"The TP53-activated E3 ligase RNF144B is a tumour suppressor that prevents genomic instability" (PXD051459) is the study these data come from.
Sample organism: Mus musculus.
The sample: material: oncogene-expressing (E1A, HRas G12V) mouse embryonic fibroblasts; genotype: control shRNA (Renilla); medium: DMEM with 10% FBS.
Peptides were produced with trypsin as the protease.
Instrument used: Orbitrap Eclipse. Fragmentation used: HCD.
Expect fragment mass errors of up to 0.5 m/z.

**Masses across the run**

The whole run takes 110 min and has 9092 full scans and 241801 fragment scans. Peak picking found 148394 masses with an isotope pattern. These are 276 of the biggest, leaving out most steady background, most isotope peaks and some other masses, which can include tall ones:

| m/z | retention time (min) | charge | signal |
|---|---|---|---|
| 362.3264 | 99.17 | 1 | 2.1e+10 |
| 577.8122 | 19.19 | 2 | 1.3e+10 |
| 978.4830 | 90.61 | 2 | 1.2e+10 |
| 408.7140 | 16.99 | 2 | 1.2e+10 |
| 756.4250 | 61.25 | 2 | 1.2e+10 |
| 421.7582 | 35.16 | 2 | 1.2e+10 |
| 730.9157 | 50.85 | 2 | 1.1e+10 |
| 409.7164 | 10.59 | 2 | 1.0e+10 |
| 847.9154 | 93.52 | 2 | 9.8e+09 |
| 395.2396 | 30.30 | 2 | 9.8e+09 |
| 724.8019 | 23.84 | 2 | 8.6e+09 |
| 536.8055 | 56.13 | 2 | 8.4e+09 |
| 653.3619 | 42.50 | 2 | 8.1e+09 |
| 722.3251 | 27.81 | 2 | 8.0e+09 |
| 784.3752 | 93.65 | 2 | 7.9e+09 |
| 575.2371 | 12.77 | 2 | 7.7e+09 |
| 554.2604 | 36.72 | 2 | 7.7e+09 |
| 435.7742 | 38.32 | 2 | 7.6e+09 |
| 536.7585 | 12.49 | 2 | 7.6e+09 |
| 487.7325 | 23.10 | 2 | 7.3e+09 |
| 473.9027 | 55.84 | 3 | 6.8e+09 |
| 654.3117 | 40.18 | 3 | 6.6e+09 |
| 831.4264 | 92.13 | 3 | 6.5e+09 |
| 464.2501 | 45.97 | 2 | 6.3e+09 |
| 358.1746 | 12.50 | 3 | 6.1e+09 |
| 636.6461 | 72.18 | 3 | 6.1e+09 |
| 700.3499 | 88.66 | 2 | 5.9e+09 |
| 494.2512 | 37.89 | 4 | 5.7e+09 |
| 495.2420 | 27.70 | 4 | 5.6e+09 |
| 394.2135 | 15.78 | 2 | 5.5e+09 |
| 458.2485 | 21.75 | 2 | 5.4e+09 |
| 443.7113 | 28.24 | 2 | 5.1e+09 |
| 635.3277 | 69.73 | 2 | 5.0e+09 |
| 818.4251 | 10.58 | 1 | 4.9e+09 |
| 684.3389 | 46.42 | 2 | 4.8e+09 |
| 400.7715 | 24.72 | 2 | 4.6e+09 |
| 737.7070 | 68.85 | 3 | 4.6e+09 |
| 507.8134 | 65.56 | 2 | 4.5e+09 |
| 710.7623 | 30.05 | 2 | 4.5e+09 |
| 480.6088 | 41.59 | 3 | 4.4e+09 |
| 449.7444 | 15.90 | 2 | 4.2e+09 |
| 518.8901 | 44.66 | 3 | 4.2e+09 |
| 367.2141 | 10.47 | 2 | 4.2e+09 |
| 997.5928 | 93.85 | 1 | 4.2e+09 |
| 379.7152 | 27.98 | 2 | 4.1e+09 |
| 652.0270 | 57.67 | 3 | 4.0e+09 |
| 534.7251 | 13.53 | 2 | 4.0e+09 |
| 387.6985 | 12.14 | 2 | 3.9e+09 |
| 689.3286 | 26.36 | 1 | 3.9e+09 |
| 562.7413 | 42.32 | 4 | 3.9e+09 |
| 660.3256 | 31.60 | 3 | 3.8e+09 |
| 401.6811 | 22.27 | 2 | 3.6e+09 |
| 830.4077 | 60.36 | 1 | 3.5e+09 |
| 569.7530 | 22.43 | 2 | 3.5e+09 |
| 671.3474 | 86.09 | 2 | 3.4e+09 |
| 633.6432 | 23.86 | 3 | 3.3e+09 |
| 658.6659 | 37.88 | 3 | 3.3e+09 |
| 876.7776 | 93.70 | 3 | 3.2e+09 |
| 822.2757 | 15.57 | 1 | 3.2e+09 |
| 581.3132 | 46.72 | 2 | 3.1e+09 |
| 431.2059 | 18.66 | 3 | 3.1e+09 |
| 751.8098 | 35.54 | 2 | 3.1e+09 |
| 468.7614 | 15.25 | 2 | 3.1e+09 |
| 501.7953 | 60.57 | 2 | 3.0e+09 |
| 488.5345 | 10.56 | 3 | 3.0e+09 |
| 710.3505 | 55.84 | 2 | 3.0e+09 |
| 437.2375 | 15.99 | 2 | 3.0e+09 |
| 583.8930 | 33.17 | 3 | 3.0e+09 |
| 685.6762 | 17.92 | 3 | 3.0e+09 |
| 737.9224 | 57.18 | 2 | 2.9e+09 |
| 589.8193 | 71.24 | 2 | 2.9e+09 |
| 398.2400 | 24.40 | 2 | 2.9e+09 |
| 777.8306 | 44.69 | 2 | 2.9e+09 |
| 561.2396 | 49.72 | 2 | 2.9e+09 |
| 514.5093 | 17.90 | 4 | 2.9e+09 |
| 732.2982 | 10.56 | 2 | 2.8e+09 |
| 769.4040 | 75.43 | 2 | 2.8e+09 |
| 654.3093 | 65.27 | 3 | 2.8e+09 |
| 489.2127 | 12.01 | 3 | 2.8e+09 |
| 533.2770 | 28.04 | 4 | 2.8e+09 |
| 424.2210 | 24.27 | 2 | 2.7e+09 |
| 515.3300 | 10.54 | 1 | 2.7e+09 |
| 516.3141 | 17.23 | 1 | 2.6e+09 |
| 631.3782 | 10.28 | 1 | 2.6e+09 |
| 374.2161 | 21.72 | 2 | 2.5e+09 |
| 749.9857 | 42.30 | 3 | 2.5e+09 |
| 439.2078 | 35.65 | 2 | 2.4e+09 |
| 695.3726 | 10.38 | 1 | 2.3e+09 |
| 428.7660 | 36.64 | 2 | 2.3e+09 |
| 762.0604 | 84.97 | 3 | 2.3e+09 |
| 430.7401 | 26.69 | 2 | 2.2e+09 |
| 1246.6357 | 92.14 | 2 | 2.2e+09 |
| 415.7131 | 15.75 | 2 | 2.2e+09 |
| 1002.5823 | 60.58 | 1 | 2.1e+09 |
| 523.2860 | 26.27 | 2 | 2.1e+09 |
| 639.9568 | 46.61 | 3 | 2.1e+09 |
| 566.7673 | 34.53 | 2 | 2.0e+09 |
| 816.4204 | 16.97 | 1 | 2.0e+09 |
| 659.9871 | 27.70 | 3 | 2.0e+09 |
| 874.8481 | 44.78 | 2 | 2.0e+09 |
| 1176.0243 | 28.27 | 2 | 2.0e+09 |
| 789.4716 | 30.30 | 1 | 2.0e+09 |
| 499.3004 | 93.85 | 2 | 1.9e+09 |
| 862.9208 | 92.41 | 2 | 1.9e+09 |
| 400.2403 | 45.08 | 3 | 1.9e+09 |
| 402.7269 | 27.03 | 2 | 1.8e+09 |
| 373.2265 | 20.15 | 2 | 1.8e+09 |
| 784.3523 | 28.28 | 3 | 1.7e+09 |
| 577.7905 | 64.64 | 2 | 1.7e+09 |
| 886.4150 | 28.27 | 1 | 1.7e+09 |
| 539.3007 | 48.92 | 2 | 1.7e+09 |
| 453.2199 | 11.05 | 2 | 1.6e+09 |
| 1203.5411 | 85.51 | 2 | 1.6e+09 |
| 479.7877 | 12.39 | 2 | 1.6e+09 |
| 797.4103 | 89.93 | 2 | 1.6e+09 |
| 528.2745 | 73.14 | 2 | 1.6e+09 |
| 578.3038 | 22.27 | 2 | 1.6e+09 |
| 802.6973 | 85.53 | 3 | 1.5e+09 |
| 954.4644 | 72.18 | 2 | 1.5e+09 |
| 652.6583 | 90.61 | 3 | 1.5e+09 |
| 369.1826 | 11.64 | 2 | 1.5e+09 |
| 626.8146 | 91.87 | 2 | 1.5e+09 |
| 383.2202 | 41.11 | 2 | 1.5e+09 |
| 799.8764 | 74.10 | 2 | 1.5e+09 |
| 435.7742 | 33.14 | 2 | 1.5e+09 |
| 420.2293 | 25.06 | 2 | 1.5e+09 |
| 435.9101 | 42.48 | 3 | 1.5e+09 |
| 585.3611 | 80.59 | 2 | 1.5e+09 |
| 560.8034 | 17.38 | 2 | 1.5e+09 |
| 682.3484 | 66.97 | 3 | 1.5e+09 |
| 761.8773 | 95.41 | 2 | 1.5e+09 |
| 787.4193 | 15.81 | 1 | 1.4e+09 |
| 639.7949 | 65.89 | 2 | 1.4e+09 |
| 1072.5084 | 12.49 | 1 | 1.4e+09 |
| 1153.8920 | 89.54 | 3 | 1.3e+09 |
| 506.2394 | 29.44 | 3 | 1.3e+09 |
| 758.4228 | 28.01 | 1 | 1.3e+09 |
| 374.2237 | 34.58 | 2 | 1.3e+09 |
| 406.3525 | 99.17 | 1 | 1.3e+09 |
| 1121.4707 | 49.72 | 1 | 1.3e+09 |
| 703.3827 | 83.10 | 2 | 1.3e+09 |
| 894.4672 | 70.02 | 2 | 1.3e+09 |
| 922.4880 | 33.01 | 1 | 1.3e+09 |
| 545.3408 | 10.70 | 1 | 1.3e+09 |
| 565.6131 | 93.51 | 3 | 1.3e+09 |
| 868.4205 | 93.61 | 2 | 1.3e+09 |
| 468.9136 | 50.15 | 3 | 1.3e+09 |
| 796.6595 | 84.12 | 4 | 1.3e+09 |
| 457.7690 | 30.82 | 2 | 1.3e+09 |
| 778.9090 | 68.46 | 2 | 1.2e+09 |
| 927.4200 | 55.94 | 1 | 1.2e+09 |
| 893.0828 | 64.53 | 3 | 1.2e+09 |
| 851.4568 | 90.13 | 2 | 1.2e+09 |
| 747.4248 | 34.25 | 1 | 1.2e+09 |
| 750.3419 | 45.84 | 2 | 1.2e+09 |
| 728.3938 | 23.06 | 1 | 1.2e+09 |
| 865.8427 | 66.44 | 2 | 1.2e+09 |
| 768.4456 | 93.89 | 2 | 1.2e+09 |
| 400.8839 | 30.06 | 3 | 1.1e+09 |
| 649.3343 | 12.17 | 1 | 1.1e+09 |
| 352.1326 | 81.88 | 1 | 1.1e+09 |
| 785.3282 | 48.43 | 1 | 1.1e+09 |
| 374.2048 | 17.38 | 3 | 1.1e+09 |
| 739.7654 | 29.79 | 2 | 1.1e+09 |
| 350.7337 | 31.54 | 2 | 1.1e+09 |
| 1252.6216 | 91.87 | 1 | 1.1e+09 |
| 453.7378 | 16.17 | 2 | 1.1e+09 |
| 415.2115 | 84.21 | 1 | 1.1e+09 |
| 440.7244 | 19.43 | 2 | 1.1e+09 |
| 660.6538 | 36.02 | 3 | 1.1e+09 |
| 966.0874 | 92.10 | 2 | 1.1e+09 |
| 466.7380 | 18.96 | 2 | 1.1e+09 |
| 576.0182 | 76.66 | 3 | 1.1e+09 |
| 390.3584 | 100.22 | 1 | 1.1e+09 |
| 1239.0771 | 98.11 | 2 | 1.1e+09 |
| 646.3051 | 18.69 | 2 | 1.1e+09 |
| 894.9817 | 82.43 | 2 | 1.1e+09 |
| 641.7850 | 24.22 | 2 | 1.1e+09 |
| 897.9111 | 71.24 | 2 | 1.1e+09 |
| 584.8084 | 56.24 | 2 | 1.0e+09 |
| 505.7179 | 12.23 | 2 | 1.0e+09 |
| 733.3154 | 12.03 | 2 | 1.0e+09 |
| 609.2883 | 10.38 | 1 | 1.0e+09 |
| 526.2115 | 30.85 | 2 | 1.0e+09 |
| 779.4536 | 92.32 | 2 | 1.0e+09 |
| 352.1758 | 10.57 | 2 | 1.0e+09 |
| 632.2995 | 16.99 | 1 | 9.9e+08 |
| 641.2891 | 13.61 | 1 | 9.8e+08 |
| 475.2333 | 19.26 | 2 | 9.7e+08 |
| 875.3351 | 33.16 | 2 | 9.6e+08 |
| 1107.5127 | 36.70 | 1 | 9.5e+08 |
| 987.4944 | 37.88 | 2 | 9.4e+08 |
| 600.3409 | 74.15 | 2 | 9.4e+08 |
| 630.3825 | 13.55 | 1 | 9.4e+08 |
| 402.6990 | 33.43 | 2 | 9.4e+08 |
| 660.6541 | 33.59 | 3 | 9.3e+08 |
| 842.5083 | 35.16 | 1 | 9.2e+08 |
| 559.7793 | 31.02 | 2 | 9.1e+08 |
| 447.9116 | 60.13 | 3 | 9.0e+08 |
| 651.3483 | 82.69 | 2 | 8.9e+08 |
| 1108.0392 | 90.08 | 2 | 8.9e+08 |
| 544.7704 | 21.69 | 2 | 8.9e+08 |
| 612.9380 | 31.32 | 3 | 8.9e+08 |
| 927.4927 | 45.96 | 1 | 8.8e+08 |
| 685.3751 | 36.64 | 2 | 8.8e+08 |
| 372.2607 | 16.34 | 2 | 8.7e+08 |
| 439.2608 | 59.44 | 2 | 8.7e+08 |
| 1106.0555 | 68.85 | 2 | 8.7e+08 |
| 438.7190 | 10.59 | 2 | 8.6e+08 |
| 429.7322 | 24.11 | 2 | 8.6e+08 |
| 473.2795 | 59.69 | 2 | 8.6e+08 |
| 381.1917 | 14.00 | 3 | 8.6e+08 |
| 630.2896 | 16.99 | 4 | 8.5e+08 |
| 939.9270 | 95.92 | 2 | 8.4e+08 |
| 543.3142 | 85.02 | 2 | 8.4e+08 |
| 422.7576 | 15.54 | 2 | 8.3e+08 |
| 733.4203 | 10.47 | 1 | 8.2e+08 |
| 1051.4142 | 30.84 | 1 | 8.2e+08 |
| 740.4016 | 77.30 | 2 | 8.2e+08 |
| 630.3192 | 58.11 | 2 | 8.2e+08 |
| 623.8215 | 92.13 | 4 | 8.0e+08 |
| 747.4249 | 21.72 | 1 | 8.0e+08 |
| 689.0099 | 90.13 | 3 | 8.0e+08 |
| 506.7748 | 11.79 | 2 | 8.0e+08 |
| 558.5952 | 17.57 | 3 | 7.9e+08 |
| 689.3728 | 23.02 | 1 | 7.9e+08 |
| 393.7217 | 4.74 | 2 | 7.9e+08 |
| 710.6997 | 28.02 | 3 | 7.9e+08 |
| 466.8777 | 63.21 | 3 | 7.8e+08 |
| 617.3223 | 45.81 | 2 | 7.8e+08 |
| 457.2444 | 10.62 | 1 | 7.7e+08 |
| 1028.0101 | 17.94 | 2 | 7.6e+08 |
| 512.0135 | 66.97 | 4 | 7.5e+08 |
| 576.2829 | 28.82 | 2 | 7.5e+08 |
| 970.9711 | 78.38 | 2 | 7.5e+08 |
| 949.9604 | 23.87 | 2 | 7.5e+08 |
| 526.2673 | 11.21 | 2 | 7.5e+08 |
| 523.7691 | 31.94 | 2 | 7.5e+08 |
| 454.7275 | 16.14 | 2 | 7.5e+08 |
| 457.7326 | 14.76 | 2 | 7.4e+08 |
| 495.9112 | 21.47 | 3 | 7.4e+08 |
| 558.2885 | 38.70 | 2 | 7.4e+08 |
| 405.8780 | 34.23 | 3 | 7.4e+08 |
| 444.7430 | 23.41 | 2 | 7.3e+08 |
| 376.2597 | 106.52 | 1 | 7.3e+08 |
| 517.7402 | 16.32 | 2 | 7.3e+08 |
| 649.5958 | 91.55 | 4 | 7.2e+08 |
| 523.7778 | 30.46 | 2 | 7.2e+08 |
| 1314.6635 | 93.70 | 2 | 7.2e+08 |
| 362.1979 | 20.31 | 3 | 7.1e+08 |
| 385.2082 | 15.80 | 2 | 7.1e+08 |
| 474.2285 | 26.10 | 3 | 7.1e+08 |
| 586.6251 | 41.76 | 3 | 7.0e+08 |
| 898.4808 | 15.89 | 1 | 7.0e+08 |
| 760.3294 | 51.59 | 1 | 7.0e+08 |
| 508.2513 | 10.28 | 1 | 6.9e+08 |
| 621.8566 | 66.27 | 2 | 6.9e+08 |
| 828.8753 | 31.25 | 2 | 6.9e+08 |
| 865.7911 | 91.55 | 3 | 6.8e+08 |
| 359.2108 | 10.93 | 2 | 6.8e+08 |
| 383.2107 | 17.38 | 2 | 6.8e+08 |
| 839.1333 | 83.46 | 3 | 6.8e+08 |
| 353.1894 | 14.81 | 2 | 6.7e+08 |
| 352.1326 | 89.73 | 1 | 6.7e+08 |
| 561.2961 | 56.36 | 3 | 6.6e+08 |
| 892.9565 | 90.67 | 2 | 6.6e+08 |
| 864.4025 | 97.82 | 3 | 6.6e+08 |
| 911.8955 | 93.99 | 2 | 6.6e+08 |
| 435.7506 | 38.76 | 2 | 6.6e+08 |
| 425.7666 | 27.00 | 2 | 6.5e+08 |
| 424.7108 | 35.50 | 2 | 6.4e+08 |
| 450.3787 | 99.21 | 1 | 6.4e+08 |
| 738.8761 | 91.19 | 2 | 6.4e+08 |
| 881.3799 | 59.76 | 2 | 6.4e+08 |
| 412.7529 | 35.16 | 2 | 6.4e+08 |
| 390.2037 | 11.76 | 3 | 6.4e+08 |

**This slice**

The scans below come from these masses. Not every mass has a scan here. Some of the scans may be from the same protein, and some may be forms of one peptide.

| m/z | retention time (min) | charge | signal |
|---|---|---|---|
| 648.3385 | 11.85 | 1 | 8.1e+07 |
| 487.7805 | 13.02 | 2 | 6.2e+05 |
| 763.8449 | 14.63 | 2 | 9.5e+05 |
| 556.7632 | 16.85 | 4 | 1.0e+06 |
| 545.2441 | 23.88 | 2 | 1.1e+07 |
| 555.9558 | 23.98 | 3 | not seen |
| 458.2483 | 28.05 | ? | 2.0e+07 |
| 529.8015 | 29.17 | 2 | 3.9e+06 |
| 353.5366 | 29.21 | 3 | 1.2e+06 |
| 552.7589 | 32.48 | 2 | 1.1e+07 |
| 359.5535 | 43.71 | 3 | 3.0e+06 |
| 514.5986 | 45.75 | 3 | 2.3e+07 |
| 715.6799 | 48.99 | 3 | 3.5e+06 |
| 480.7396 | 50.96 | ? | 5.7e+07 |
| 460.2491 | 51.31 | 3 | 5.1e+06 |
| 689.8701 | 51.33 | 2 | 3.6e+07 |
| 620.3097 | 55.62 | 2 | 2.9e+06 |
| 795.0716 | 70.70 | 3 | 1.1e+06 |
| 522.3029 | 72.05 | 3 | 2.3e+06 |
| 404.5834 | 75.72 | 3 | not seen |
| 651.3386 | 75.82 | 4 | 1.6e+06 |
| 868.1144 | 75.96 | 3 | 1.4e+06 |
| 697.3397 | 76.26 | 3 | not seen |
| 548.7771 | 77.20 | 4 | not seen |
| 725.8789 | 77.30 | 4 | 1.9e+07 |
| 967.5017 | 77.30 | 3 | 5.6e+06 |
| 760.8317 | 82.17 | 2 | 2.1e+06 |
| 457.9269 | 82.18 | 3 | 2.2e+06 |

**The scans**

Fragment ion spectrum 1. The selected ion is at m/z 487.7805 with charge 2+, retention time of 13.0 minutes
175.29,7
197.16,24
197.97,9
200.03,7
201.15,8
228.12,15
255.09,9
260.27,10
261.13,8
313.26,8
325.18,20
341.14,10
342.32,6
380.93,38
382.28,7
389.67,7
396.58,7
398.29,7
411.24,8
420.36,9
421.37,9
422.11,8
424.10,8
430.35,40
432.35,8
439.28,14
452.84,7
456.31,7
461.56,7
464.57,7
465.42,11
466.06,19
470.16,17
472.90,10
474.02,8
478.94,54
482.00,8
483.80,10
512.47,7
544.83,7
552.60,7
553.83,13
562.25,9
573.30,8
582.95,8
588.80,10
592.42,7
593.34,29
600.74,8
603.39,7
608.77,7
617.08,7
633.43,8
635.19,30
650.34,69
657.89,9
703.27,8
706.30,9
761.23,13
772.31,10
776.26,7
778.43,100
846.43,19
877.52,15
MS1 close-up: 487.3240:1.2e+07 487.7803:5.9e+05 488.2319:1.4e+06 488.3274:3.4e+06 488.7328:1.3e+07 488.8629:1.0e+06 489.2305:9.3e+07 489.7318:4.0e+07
Peptide matches: {"PVQGPLAHR": "confident, 99%"}
Protein: von Willebrand factor A domain-containing protein 5A (Vwa5a, Q99KC8)
Ions assigned:
- 197.16: b2
- 325.18: b3
- 382.28: b4
- 389.67: y7²⁺
- 439.28: y8²⁺
- 478.94: precursor-H2O²⁺
- 592.42: b6
- 593.34: y5
- 650.34: y6
- 778.43: y7
- 877.52: y8

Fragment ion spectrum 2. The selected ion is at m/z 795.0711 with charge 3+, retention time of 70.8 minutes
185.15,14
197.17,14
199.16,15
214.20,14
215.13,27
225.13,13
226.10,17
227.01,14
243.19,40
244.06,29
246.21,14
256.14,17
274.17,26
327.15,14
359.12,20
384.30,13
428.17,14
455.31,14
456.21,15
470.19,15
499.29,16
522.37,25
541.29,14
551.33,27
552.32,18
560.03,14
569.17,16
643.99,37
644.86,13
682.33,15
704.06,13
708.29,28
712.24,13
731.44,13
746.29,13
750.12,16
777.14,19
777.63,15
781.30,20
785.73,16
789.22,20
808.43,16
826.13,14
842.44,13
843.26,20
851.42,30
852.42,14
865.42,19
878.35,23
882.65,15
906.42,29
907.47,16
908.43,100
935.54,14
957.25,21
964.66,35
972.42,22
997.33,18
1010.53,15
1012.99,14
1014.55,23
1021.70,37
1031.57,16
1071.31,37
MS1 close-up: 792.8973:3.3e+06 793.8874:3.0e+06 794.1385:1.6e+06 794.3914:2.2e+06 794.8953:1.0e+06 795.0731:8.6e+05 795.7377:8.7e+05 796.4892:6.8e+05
Peptide matches: {"ELVNLIN(+0.98)NHQVTVISGETGC(+57.02)GK": "possible, 40%", "ELVNLINN(+0.98)HQVTVISGETGC(+57.02)GK": "possible, 40%", "ELVNLINNHQ(+0.98)VTVISGETGC(+57.02)GK": "unlikely, 5%"}
Protein: ATP-dependent DNA/RNA helicase DHX36 (Dhx36, Q8VHK9)
Ions assigned, assuming the first:
- 215.13: a2
- 225.13: b2-H2O
- 243.19: b2
- 456.21: b4
- 522.37: y5
- 551.33: b5-H2O
- 569.17: b5
- 682.33: b6
- 708.29: y7
- 789.22: precursor-H2O³⁺
- 851.42: y16²⁺
- 908.43: y9
- 964.66: y18²⁺
- 1010.53: b19²⁺
- 1021.70: y19²⁺
- 1031.57: b9-NH3
- 1071.31: y20²⁺

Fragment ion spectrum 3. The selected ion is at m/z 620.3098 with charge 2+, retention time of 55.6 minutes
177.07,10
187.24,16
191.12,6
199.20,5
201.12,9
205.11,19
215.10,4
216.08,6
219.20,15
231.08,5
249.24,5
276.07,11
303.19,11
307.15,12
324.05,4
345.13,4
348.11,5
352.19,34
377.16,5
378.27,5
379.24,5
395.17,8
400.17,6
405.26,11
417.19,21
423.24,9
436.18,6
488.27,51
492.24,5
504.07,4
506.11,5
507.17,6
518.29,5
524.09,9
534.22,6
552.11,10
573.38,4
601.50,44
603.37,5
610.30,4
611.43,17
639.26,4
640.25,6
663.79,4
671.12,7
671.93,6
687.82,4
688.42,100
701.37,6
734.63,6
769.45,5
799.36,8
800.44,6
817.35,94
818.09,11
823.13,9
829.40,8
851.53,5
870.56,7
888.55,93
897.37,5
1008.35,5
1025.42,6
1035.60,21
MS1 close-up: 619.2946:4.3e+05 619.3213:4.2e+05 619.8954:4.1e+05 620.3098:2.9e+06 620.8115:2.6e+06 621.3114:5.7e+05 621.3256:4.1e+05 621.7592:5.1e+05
Peptide matches: {"FGFAESIANQR": "confident, 99%"}
Protein: Exosome complex component RRP45 (Exosc9, Q9JHI7)
Ions assigned:
- 177.07: a2
- 187.24: b2-H2O
- 205.11: b2
- 303.19: y2
- 352.19: b3
- 395.17: a4
- 405.26: b4-H2O
- 417.19: y3
- 423.24: b4
- 488.27: y4
- 518.29: y9²⁺
- 534.22: b5-H2O
- 601.50: y5
- 611.43: precursor-H2O²⁺
- 639.26: b6
- 688.42: y6
- 799.36: y7-H2O
- 817.35: y7
- 888.55: y8
- 1035.60: y9

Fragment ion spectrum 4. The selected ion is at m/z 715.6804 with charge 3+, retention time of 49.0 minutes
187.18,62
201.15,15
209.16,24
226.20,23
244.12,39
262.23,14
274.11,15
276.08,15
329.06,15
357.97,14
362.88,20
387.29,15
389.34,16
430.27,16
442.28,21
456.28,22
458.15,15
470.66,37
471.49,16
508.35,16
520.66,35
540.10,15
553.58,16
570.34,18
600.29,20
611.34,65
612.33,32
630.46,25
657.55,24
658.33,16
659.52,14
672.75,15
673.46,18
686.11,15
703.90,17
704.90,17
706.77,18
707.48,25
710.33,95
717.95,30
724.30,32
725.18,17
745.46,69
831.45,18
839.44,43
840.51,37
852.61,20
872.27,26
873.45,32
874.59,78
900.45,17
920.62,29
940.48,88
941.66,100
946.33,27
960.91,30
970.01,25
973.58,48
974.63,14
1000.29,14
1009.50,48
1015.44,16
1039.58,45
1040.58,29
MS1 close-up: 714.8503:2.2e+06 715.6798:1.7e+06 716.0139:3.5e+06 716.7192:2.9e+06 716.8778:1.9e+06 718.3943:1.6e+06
Peptide matches: {"KPTDGASSSN(+0.98)C(+57.02)VTDISHLVR": "probable, 90%"}
Protein: Nuclear autoantigenic sperm protein (Nasp, Q99MD9)
Ions assigned:
- 226.20: b2
- 274.11: y2
- 329.06: b7²⁺
- 362.88: y6²⁺
- 387.29: y3
- 442.28: b4
- 553.58: b11²⁺
- 570.34: b6
- 600.29: y10²⁺
- 611.34: y5
- 612.33: y5 M+1
- 724.30: y6
- 725.18: y6 M+1
- 831.45: b9
- 839.44: y7
- 852.61: y16²⁺
- 940.48: y8
- 946.33: b10
- 960.91: y18²⁺
- 1039.58: y9
- 1040.58: y9 M+1

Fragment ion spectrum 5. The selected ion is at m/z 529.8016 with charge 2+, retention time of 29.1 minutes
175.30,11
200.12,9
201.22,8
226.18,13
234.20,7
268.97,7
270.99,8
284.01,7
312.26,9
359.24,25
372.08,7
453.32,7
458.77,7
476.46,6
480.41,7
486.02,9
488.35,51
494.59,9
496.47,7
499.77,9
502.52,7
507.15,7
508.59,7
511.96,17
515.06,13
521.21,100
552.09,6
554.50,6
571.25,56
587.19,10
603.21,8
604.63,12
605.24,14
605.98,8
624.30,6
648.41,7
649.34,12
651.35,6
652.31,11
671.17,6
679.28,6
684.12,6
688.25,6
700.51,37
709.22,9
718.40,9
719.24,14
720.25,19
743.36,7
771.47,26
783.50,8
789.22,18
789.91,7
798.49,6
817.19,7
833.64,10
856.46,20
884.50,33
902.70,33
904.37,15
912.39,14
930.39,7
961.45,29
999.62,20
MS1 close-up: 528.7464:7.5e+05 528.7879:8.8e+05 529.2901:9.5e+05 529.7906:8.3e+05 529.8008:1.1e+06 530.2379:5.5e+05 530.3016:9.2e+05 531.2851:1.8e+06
Peptide matches: {"RISVDEALR": "confident, 99%"}
Protein: Mitogen-activated protein kinase 9 (Mapk9, Q9WTU6)
Ions assigned:
- 175.30: y1
- 359.24: y3
- 488.35: y4
- 521.21: precursor-H2O²⁺
- 554.50: b5-NH3
- 571.25: b5
- 603.21: y5
- 700.51: b6
- 771.47: b7
- 789.22: y7
- 884.50: b8
- 902.70: y8

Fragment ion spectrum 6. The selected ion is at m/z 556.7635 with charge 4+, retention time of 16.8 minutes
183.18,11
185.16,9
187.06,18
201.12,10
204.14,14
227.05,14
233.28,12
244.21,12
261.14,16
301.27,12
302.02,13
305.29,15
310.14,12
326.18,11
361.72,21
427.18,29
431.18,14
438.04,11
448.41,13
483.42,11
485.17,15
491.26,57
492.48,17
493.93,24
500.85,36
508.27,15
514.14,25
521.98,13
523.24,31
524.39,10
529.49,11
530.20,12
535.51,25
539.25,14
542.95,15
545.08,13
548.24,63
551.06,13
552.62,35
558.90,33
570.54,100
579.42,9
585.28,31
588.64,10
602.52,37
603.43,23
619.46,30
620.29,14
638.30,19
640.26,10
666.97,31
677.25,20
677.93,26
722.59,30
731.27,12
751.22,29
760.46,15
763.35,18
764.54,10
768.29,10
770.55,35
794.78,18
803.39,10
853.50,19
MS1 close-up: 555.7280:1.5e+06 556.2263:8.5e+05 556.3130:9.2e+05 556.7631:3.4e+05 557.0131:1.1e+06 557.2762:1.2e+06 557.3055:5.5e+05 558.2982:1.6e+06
Peptide matches: {"AAEHNPMKPEVAGEGSQGETGK": "confident, 99%"}
Protein: Speckle targeted PIP5K1A-regulated poly(A) polymerase (Tut1, Q8R3F9)
Ions assigned:
- 204.14: y2
- 244.21: a3
- 305.29: y3
- 491.26: y5
- 523.24: b5
- 524.39: b5 M+1
- 552.62: precursor-H2O⁴⁺
- 619.46: y6
- 638.30: b12²⁺
- 666.97: b13²⁺
- 731.27: b14²⁺
- 763.35: y8
- 764.54: y8 M+1

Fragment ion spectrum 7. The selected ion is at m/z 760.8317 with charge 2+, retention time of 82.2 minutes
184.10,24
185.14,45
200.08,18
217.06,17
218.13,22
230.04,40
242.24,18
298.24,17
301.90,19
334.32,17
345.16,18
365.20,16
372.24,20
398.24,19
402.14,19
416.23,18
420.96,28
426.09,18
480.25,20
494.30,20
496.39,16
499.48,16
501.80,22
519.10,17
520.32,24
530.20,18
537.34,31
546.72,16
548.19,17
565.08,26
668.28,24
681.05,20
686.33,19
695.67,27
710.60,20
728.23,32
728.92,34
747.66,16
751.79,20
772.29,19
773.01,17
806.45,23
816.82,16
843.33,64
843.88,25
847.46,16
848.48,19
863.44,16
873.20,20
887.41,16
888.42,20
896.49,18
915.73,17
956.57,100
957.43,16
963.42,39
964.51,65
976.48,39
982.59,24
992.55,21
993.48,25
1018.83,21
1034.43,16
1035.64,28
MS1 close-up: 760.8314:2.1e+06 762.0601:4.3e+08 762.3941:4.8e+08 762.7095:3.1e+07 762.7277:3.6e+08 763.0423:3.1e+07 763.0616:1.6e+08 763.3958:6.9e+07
Peptide matches: {"N(+0.98)NDGYIDYAEFAK": "possible, 50%", "NN(+0.98)DGYIDYAEFAK": "possible, 45%"}
Protein: Multiple coagulation factor deficiency protein 2 homolog (Mcfd2, Q8K5B2)
Ions assigned, assuming the first:
- 200.08: y2-H2O
- 218.13: y2
- 230.04: b2
- 345.16: b3
- 365.20: y3
- 402.14: b4
- 494.30: y4
- 548.19: b5-NH3 or y5-NH3
- 565.08: b5 or y5
- 728.23: y6
- 751.79: precursor-H2O²⁺
- 843.33: y7
- 956.57: y8
- 957.43: y8 M+1

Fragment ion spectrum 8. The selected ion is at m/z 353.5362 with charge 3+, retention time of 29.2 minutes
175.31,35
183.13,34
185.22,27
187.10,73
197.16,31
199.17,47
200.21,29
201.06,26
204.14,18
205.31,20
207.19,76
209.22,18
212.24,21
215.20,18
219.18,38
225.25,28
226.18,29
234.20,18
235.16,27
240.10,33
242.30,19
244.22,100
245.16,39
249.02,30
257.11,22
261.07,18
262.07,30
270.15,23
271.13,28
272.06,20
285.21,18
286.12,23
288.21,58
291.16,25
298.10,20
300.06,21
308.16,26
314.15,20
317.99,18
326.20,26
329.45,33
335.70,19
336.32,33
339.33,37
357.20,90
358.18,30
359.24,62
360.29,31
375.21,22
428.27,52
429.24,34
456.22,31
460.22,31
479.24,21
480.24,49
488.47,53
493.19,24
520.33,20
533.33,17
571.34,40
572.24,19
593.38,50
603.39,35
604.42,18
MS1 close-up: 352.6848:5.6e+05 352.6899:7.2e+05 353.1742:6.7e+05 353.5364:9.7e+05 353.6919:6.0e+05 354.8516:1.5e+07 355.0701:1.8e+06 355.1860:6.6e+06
Same neutral mass as scan 5, in a different charge state and at about the same time. Recurring here: that scan's b5, y1, y3, y4 and y5.
Peptide matches: {"RISVDEALR": "confident, 99%"}
Protein: Mitogen-activated protein kinase 9 (Mapk9, Q9WTU6)
Ions assigned:
- 175.31: y1
- 242.30: a2
- 270.15: b2 or y2-H2O
- 286.12: b5²⁺
- 288.21: y2
- 357.20: b3
- 358.18: b3 M+1
- 359.24: y3
- 456.22: b4
- 488.47: y4
- 571.34: b5
- 572.24: b5 M+1
- 603.39: y5
- 604.42: y5 M+1

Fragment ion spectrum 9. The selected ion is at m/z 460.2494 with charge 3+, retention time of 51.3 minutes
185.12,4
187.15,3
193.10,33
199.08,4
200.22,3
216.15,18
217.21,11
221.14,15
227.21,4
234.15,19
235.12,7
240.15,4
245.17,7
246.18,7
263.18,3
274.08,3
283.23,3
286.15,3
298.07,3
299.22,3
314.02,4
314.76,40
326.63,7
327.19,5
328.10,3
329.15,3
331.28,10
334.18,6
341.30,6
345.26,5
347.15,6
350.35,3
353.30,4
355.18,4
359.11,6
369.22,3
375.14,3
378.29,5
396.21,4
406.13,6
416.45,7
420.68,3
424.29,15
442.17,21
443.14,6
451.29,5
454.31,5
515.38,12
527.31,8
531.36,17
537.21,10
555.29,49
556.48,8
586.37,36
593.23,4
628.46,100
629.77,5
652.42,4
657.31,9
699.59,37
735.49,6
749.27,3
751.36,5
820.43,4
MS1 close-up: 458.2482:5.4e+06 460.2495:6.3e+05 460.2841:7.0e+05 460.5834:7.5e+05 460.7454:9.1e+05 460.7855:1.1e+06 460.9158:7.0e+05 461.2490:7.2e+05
Peptide matches: {"PAASDLPVPAEGVR": "confident, 99%"}
Protein: Caldesmon 1 (Cald1, E9QA15)
Ions assigned:
- 240.15: b3
- 314.76: y6²⁺
- 327.19: b4
- 331.28: y3
- 424.29: b5-H2O
- 442.17: b5
- 443.14: b5 M+1
- 531.36: y5
- 555.29: b6
- 556.48: b6 M+1
- 628.46: y6
- 652.42: b7
- 751.36: b8

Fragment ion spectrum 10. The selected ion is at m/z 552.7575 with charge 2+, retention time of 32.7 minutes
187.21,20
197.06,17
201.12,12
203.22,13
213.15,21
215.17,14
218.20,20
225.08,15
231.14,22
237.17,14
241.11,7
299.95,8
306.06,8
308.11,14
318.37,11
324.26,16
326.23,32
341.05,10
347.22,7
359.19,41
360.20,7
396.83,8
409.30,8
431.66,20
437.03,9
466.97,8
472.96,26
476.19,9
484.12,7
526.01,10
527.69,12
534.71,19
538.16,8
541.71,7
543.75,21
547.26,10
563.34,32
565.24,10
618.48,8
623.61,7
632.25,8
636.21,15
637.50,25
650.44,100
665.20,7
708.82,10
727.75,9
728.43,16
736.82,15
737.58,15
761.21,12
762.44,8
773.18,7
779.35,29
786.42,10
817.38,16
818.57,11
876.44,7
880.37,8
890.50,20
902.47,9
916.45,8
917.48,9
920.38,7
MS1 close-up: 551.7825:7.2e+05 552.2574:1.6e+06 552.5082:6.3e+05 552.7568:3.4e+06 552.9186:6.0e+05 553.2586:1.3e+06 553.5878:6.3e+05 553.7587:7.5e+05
Peptide matches: {"(-17.03)-QLTESSEEAK": "confident, 99%"}
Protein: Nuclear autoantigenic sperm protein (Nasp, Q99MD9)
Ions assigned:
- 201.12: y2-NH3
- 218.20: y2
- 225.08: b2
- 326.23: b3
- 347.22: y3
- 476.19: y4
- 543.75: precursor-H2O²⁺
- 563.34: y5
- 650.44: y6
- 779.35: y7
- 880.37: y8

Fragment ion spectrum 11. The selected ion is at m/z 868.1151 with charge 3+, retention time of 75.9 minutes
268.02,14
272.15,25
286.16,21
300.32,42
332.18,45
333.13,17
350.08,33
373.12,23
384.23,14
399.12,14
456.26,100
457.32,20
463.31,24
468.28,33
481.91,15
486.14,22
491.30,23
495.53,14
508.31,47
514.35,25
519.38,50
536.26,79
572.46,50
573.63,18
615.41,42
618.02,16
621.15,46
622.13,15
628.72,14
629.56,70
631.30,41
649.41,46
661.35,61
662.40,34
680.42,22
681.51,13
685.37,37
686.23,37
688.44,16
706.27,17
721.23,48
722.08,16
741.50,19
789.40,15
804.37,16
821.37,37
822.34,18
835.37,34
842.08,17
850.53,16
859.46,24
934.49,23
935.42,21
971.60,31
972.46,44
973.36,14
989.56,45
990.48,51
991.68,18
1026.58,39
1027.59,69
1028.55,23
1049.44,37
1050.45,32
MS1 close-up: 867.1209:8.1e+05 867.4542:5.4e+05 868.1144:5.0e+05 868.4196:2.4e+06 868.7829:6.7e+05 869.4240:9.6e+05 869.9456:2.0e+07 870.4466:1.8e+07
Peptide matches: {"SHVGLHSASIPGILALDLC(+57.02)PSDTNK": "probable, 90%"}
Protein: Pre-mRNA-processing factor 19 (Prpf19, Q99KP6)
Ions assigned:
- 495.53: b10²⁺
- 572.46: b12²⁺
- 628.72: b13²⁺
- 631.30: b6
- 661.35: y6
- 662.40: y6 M+1
- 685.37: b14²⁺
- 721.23: b15²⁺
- 789.40: b8
- 804.37: y7-NH3
- 821.37: y7
- 822.34: y7 M+1
- 835.37: b17²⁺
- 934.49: y8
- 971.60: b19²⁺
- 989.56: b10
- 1049.44: y9

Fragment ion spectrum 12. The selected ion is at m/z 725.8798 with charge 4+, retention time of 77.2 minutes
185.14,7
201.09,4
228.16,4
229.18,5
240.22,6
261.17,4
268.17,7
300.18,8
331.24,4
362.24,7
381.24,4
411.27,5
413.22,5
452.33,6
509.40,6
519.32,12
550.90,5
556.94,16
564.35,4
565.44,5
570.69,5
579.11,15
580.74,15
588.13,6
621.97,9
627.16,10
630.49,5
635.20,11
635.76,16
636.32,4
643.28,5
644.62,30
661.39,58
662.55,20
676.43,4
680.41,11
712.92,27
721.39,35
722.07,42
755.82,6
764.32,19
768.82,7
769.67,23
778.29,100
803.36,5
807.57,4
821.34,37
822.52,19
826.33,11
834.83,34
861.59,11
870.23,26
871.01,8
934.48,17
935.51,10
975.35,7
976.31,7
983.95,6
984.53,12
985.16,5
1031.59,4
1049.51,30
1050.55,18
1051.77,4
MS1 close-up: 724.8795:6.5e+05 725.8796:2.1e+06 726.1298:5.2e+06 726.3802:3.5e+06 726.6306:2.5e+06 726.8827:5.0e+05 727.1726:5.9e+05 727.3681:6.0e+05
Compared with scan 11, this peptide measures about 298.17 Da heavier. Shared peaks include that scan's y6, y7, y8 and y9. Moved by the same mass, divided by the ion's charge: scan 11's b10²⁺ to 644.62 (b13²⁺ here), b13²⁺ to 778.29 (b16²⁺ here), b14²⁺ to 834.83 (b17²⁺ here), b15²⁺ to 870.23 (b18²⁺ here), b17²⁺ to 984.53 (b20²⁺ here).
Peptide matches: {"QVASHVGLHSASIPGILALDLC(+57.02)PSDTNK": "confident, 99%"}
Protein: Pre-mRNA-processing factor 19 (Prpf19, Q99KP6)
Ions assigned:
- 228.16: b2
- 261.17: y2
- 362.24: y3
- 411.27: y7²⁺
- 519.32: b16³⁺
- 556.94: b17³⁺
- 564.35: y5
- 580.74: b18³⁺
- 643.28: y6-H2O
- 644.62: b13²⁺
- 661.39: y6
- 662.55: y6 M+1
- 778.29: b16²⁺
- 803.36: y7-H2O
- 807.57: y15²⁺
- 821.34: y7
- 822.52: y7 M+1
- 834.83: b17²⁺
- 870.23: b18²⁺
- 934.48: y8
- 935.51: y8 M+1
- 984.53: b20²⁺
- 1049.51: y9
- 1050.55: y9 M+1

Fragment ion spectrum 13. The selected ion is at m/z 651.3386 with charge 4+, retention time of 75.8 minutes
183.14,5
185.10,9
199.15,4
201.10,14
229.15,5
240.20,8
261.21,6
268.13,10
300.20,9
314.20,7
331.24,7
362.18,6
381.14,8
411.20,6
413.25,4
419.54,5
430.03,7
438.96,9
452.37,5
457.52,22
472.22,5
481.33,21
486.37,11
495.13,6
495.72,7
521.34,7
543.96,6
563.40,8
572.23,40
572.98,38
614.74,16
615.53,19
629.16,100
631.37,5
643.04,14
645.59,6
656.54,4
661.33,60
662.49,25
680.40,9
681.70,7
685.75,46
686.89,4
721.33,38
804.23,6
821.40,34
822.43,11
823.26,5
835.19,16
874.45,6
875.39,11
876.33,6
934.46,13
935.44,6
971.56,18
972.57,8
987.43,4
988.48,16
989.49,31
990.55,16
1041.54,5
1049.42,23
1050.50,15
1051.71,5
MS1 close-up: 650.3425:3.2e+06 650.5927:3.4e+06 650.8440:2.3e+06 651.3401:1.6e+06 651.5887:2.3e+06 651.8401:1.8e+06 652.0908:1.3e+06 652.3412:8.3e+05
The same neutral mass as scan 11, in a different charge state and at about the same time. Shared peaks include scan 11's b13²⁺, b14²⁺, b15²⁺, b17²⁺, y6, y7, y8 and y9.
Peptide matches: {"SHVGLHSASIPGILALDLC(+57.02)PSDTNK": "confident, 99%"}
Protein: Pre-mRNA-processing factor 19 (Prpf19, Q99KP6)
Ions assigned:
- 261.21: y2
- 331.24: y6²⁺
- 362.18: y3
- 381.14: b4
- 411.20: y7²⁺
- 438.96: b9²⁺
- 457.52: b14³⁺
- 481.33: b15³⁺
- 543.96: b11²⁺
- 563.40: b12-H2O²⁺
- 572.23: b12²⁺
- 629.16: b13²⁺
- 631.37: b6
- 661.33: y6
- 662.49: y6 M+1
- 680.40: b20³⁺
- 685.75: b14²⁺
- 721.33: b15²⁺
- 821.40: y7
- 822.43: y7 M+1
- 835.19: b17²⁺
- 934.46: y8
- 935.44: y8 M+1
- 971.56: b19²⁺ or b10-H2O
- 989.49: b10
- 990.55: b10 M+1
- 1049.42: y9
- 1050.50: y9 M+1

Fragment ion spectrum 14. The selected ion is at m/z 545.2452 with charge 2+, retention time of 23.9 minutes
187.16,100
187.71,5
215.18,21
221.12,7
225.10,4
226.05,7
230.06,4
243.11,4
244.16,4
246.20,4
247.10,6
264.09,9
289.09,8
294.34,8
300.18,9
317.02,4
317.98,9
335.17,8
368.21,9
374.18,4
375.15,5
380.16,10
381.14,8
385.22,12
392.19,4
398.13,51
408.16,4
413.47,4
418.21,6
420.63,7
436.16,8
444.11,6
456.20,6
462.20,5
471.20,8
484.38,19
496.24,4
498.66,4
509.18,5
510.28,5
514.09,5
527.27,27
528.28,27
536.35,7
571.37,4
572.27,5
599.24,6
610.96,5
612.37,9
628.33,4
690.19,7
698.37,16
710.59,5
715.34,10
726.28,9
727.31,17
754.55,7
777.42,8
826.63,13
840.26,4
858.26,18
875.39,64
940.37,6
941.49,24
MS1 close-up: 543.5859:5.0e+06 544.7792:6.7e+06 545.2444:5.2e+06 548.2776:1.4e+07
Peptide matches: {"TIC(+57.02)SHVQNM": "confident, 99%"}
Protein: Large ribosomal subunit protein uL6 (Rpl9, P51410)
Ions assigned:
- 187.16: a2
- 215.18: b2
- 246.20: y2-H2O
- 247.10: y2-NH3
- 264.09: y2
- 300.18: b5²⁺
- 374.18: y3-H2O
- 392.19: y3
- 462.20: b4
- 536.35: precursor-H2O²⁺
- 599.24: b5
- 628.33: y5
- 698.37: b6
- 715.34: y6
- 858.26: y7-NH3
- 875.39: y7
- 940.37: b8

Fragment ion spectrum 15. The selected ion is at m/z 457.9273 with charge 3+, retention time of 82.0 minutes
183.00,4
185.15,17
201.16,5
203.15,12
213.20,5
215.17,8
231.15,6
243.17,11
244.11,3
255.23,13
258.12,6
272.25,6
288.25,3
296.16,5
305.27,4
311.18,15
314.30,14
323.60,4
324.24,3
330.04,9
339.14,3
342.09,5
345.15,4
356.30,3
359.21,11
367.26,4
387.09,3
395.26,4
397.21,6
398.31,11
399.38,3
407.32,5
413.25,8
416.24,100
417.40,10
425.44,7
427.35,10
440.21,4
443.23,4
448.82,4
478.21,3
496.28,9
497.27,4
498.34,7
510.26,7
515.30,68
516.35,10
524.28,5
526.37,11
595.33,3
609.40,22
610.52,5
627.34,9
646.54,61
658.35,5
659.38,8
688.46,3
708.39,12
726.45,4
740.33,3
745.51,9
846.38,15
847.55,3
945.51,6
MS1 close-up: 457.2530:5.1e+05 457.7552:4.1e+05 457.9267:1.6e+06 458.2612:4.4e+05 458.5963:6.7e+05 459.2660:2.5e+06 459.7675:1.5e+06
Peptide matches: {"ALELVTVMVGSPR": "confident, 99%"}
Protein: Galactokinase (Galk1, Q9R0N0)
Ions assigned:
- 185.15: b2
- 255.23: y2-NH3
- 258.12: y5²⁺
- 272.25: y2
- 296.16: b3-H2O
- 314.30: b6²⁺ or b3
- 323.60: y6²⁺
- 359.21: y3
- 398.31: y4-H2O
- 399.38: y4-H2O M+1
- 416.24: y4
- 417.40: y4 M+1
- 427.35: b4
- 515.30: y5
- 516.35: y5 M+1
- 526.37: b5
- 609.40: b6-H2O
- 610.52: b6-H2O M+1
- 627.34: b6
- 646.54: y6
- 726.45: b7
- 745.51: y7
- 846.38: y8
- 847.55: y8 M+1
- 945.51: y9

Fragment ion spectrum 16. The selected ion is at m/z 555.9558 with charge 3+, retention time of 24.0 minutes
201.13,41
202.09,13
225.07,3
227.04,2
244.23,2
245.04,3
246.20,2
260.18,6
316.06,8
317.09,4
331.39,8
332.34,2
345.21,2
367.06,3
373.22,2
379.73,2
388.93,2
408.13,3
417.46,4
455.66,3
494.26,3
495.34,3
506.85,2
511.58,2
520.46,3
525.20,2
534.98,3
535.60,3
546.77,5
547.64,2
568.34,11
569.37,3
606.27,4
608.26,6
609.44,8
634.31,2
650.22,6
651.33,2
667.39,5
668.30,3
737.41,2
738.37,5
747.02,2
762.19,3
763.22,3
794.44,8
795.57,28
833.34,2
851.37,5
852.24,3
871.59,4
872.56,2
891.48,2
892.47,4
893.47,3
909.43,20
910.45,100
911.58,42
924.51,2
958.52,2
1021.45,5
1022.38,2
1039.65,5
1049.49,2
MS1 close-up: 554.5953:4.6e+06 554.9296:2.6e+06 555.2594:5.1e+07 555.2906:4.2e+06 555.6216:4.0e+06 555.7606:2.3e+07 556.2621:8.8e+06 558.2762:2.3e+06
Peptide matches: {"EIC(+57.02)TIQSSGGIM(+15.99)LLK": "probable, 90%"}
Protein: Exosome complex component RRP45 (Exosc9, Q9JHI7)
Ions assigned:
- 260.18: y2
- 520.46: y4
- 1049.49: y10

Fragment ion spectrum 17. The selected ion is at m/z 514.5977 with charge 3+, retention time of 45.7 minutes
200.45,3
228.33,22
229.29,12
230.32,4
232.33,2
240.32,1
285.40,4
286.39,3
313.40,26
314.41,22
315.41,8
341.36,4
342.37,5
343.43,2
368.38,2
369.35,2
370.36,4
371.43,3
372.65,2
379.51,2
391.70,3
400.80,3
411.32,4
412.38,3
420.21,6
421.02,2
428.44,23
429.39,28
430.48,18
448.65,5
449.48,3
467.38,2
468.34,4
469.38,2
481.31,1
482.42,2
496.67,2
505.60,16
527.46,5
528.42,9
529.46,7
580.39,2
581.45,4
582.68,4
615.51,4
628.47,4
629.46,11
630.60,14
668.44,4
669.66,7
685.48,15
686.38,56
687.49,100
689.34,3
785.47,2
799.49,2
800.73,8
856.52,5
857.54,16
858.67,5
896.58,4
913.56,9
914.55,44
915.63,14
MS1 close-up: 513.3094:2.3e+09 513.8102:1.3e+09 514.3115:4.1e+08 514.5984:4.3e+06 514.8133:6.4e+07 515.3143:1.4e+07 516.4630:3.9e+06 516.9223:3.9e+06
Peptide matches: {"GDRGSRGDLGLQ(+0.98)GPR": "likely, 75%"}
Protein: Collagen alpha-1(XXVII) chain (Col27a1, Q5QNQ9), if the peptide is right
Ions assigned:
- 628.47: y6
- 629.46: b6
- 668.44: b7-H2O
- 685.48: y13²⁺
- 686.38: b7
- 856.52: y8
- 913.56: y9
- 914.55: b9
- 915.63: b9 M+1

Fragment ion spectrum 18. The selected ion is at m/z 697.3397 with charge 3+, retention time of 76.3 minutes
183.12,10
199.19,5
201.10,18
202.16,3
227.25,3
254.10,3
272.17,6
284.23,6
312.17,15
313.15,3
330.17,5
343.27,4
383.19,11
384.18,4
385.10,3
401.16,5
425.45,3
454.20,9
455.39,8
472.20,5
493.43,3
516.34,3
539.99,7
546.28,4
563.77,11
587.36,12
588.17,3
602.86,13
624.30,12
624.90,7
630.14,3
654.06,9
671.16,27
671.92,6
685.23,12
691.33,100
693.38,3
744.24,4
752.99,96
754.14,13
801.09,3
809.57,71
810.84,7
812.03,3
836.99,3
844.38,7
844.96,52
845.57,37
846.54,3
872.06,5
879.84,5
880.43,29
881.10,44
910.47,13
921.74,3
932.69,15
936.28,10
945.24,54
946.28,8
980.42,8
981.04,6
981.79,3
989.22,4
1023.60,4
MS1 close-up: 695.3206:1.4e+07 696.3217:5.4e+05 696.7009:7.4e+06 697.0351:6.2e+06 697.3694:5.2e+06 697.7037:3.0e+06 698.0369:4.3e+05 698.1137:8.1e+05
Peptide matches: {"TVEAWVEKDPSSESAAEVR": "probable, 90%"}
Protein: Predicted gene 45861 (Gm45861, A0A1B0GRY3)
Ions assigned:
- 183.12: b2-H2O
- 201.10: b2
- 312.17: b3-H2O
- 330.17: b3
- 383.19: b4-H2O
- 401.16: b4
- 587.36: b5
- 588.17: b5 M+1
- 691.33: precursor-H2O³⁺
- 844.38: b16²⁺
- 845.57: y15²⁺
- 881.10: y16²⁺
- 945.24: y17²⁺

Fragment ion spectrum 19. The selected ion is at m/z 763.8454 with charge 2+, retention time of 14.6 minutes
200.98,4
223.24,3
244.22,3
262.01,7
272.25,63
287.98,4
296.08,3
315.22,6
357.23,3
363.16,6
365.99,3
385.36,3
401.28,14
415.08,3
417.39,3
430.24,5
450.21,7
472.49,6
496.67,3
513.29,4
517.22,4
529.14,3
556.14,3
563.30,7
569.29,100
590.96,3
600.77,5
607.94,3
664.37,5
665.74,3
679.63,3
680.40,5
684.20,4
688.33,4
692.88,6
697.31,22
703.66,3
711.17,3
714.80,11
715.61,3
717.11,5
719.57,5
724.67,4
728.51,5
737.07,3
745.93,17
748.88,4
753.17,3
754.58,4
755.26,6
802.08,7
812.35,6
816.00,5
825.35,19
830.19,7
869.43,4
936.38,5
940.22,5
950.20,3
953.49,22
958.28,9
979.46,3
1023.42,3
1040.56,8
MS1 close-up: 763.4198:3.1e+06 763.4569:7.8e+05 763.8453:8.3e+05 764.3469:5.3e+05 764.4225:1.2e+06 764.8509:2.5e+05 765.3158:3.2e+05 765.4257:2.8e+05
Peptide matches: {"AAGDDGSQQQPAEPR": "confident, 99%"}
Protein: Myelin expression factor 2 (Myef2, Q8C854)
Ions assigned:
- 272.25: y2
- 315.22: b4
- 401.28: y3
- 430.24: b5
- 556.14: b7-H2O
- 569.29: y5
- 680.40: y6-NH3
- 697.31: y6
- 812.35: b9-H2O
- 825.35: y7
- 953.49: y8
- 958.28: b10
- 1040.56: y9

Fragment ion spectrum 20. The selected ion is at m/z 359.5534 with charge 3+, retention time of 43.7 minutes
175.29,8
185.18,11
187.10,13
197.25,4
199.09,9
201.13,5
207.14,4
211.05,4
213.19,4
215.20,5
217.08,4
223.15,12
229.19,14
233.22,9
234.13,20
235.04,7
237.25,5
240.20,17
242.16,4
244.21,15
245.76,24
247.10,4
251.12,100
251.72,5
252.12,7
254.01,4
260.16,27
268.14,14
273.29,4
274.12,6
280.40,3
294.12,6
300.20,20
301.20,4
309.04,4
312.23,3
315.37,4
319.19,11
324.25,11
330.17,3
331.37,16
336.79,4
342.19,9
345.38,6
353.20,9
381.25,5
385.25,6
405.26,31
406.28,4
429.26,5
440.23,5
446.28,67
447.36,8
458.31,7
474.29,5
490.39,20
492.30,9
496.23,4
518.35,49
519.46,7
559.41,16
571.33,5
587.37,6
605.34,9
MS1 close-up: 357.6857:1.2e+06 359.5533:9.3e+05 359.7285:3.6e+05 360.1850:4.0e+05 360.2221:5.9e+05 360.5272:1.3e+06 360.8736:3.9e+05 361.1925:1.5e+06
Peptide matches: {"LHPGIIDAIK": "confident, 99%"}
Protein: Torsin-1B (Tor1b, Q9ER41)
Ions assigned:
- 223.15: a2
- 251.12: b2
- 330.17: b3-H2O
- 331.37: y3
- 336.79: y6²⁺
- 405.26: b4
- 406.28: b4 M+1
- 446.28: y4
- 447.36: y4 M+1
- 518.35: b5
- 519.46: b5 M+1
- 559.41: y5

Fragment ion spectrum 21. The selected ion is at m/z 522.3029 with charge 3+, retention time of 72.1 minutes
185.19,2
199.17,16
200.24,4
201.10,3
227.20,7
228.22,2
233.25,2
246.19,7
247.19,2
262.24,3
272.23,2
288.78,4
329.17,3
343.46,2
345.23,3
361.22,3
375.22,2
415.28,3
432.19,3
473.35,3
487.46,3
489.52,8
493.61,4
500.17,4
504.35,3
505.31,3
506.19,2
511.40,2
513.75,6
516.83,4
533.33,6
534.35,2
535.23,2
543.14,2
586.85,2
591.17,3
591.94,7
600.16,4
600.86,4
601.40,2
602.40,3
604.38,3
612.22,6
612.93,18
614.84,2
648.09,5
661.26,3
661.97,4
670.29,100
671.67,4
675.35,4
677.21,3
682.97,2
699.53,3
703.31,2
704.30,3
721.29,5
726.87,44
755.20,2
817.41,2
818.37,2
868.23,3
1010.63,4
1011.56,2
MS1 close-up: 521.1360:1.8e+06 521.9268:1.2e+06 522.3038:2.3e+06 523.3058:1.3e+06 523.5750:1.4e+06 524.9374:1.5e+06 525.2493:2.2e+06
Peptide matches: {"ILNGRPPLGFLN(+0.98)PR": "likely, 70%", "ILN(+0.98)GRPPLGFLNPR": "unlikely, 10%"}
Protein: Tripeptidyl-peptidase 1 (Tpp1, O89023), if the peptide is right
Ions assigned, assuming the first:
- 199.17: a2
- 227.20: b2
- 272.23: y2
- 500.17: y4
- 533.33: b10²⁺
- 612.93: y11²⁺
- 670.29: y12²⁺
- 704.30: y6
- 726.87: y13²⁺
- 817.41: y7

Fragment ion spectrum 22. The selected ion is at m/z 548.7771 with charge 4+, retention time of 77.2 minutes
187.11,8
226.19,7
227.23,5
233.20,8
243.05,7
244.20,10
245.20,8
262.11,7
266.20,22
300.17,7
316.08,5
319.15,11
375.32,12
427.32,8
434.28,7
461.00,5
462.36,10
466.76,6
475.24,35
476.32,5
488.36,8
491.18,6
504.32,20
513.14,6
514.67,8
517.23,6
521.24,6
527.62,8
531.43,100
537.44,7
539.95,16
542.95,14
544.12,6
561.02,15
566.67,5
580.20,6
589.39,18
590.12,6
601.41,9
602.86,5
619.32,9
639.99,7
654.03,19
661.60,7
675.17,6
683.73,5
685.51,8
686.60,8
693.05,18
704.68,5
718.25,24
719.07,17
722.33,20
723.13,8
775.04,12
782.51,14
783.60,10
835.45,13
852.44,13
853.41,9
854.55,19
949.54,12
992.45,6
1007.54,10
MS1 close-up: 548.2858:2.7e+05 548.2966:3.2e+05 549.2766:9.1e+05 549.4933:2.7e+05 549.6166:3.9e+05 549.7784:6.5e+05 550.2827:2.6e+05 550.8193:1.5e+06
Peptide matches: {"LGHSHAFWALGEELLPDSGR": "confident, 99%"}
Protein: Interferon regulatory factor 3 (Irf3, P70671)
Ions assigned:
- 266.20: y5²⁺
- 319.15: y3
- 434.28: y4
- 504.32: b9²⁺ or a5
- 531.43: y5
- 561.02: b10²⁺
- 589.39: b11²⁺
- 654.03: b12²⁺
- 718.25: b13²⁺
- 722.33: y13²⁺ or a7
- 775.04: b14²⁺
- 1007.54: b9

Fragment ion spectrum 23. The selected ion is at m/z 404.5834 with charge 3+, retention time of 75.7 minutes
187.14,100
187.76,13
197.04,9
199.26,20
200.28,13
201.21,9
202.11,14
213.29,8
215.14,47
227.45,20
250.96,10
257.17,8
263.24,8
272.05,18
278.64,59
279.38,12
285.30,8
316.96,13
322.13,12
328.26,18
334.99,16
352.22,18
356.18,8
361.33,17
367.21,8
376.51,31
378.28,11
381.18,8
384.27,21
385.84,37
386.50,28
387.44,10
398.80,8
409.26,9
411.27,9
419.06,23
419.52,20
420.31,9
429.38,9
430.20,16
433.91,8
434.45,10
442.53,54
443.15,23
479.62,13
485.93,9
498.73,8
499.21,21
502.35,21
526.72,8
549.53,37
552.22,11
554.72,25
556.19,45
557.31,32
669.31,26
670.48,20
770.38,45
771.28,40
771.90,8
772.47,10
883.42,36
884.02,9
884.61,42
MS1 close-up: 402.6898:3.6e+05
Peptide matches: {"LTLLTLHFPR via the M+1 peak": "probable, 90%"}
Ions assigned:
- 187.14: a2
- 197.04: b2-H2O
- 215.14: b2
- 272.05: y2
- 278.64: y4²⁺
- 328.26: b6²⁺ or b3
- 385.84: y6²⁺
- 419.06: y3
- 442.53: y7²⁺
- 499.21: y8²⁺
- 549.53: y9²⁺
- 556.19: y4
- 669.31: y5
- 770.38: y6
- 883.42: y7

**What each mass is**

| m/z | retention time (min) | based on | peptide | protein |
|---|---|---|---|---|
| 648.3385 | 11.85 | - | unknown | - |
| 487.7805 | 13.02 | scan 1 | PVQGPLAHR | Vwa5a |
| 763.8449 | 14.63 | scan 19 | AAGDDGSQQQPAEPR | Myef2 |
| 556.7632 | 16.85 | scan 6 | AAEHNPMKPEVAGEGSQGETGK | Tut1 |
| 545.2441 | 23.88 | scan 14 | TIC(+57.02)SHVQNM | Rpl9 |
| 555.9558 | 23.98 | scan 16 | EIC(+57.02)TIQSSGGIM(+15.99)LLK | Exosc9 |
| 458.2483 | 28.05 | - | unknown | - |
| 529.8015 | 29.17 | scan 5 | RISVDEALR | Mapk9 |
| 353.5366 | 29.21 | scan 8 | RISVDEALR | Mapk9 |
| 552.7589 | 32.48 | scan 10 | (-17.03)-QLTESSEEAK | Nasp |
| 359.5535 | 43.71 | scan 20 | LHPGIIDAIK | Tor1b |
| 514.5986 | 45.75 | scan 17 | GDRGSRGDLGLQ(+0.98)GPR (uncertain) | Col27a1, if the peptide is right |
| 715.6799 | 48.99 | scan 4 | KPTDGASSSN(+0.98)C(+57.02)VTDISHLVR | Nasp |
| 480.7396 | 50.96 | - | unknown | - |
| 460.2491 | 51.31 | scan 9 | PAASDLPVPAEGVR | Cald1 |
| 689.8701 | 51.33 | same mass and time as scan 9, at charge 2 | PAASDLPVPAEGVR | Cald1 |
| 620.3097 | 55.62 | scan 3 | FGFAESIANQR | Exosc9 |
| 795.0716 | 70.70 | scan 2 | ELVNLIN(+0.98)NHQVTVISGETGC(+57.02)GK (site uncertain) | Dhx36 |
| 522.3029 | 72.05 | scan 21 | ILNGRPPLGFLN(+0.98)PR (uncertain) | Tpp1, if the peptide is right |
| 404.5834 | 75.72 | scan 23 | LTLLTLHFPR via the M+1 peak | - |
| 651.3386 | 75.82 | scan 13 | SHVGLHSASIPGILALDLC(+57.02)PSDTNK | Prpf19 |
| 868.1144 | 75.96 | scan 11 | SHVGLHSASIPGILALDLC(+57.02)PSDTNK | Prpf19 |
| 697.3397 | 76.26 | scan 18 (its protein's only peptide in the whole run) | TVEAWVEKDPSSESAAEVR | Predicted gene 45861 (A0A1B0GRY3) (rests on one peptide) |
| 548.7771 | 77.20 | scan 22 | LGHSHAFWALGEELLPDSGR | Irf3 |
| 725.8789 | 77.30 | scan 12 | QVASHVGLHSASIPGILALDLC(+57.02)PSDTNK | Prpf19 |
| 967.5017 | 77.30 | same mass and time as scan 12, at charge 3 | QVASHVGLHSASIPGILALDLC(+57.02)PSDTNK | Prpf19 |
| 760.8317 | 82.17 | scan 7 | N(+0.98)NDGYIDYAEFAK (site uncertain) | Mcfd2 |
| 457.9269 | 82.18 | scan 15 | ALELVTVMVGSPR | Galk1 |

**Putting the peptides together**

- Scans 3 and 16: 2 peptides of Exosome complex component RRP45 (Exosc9, Q9JHI7). These scans cover residues 230-244 and 282-292 of its 438 residues.
- Scans 4 and 10: 2 peptides of Nuclear autoantigenic sperm protein (Nasp, Q99MD9). These scans cover residues 204-213 and 684-703 of its 773 residues.
- Scans 11, 12 and 13: 2 peptides of Pre-mRNA-processing factor 19 (Prpf19, Q99KP6). These scans cover residues 209-236 of its 504 residues.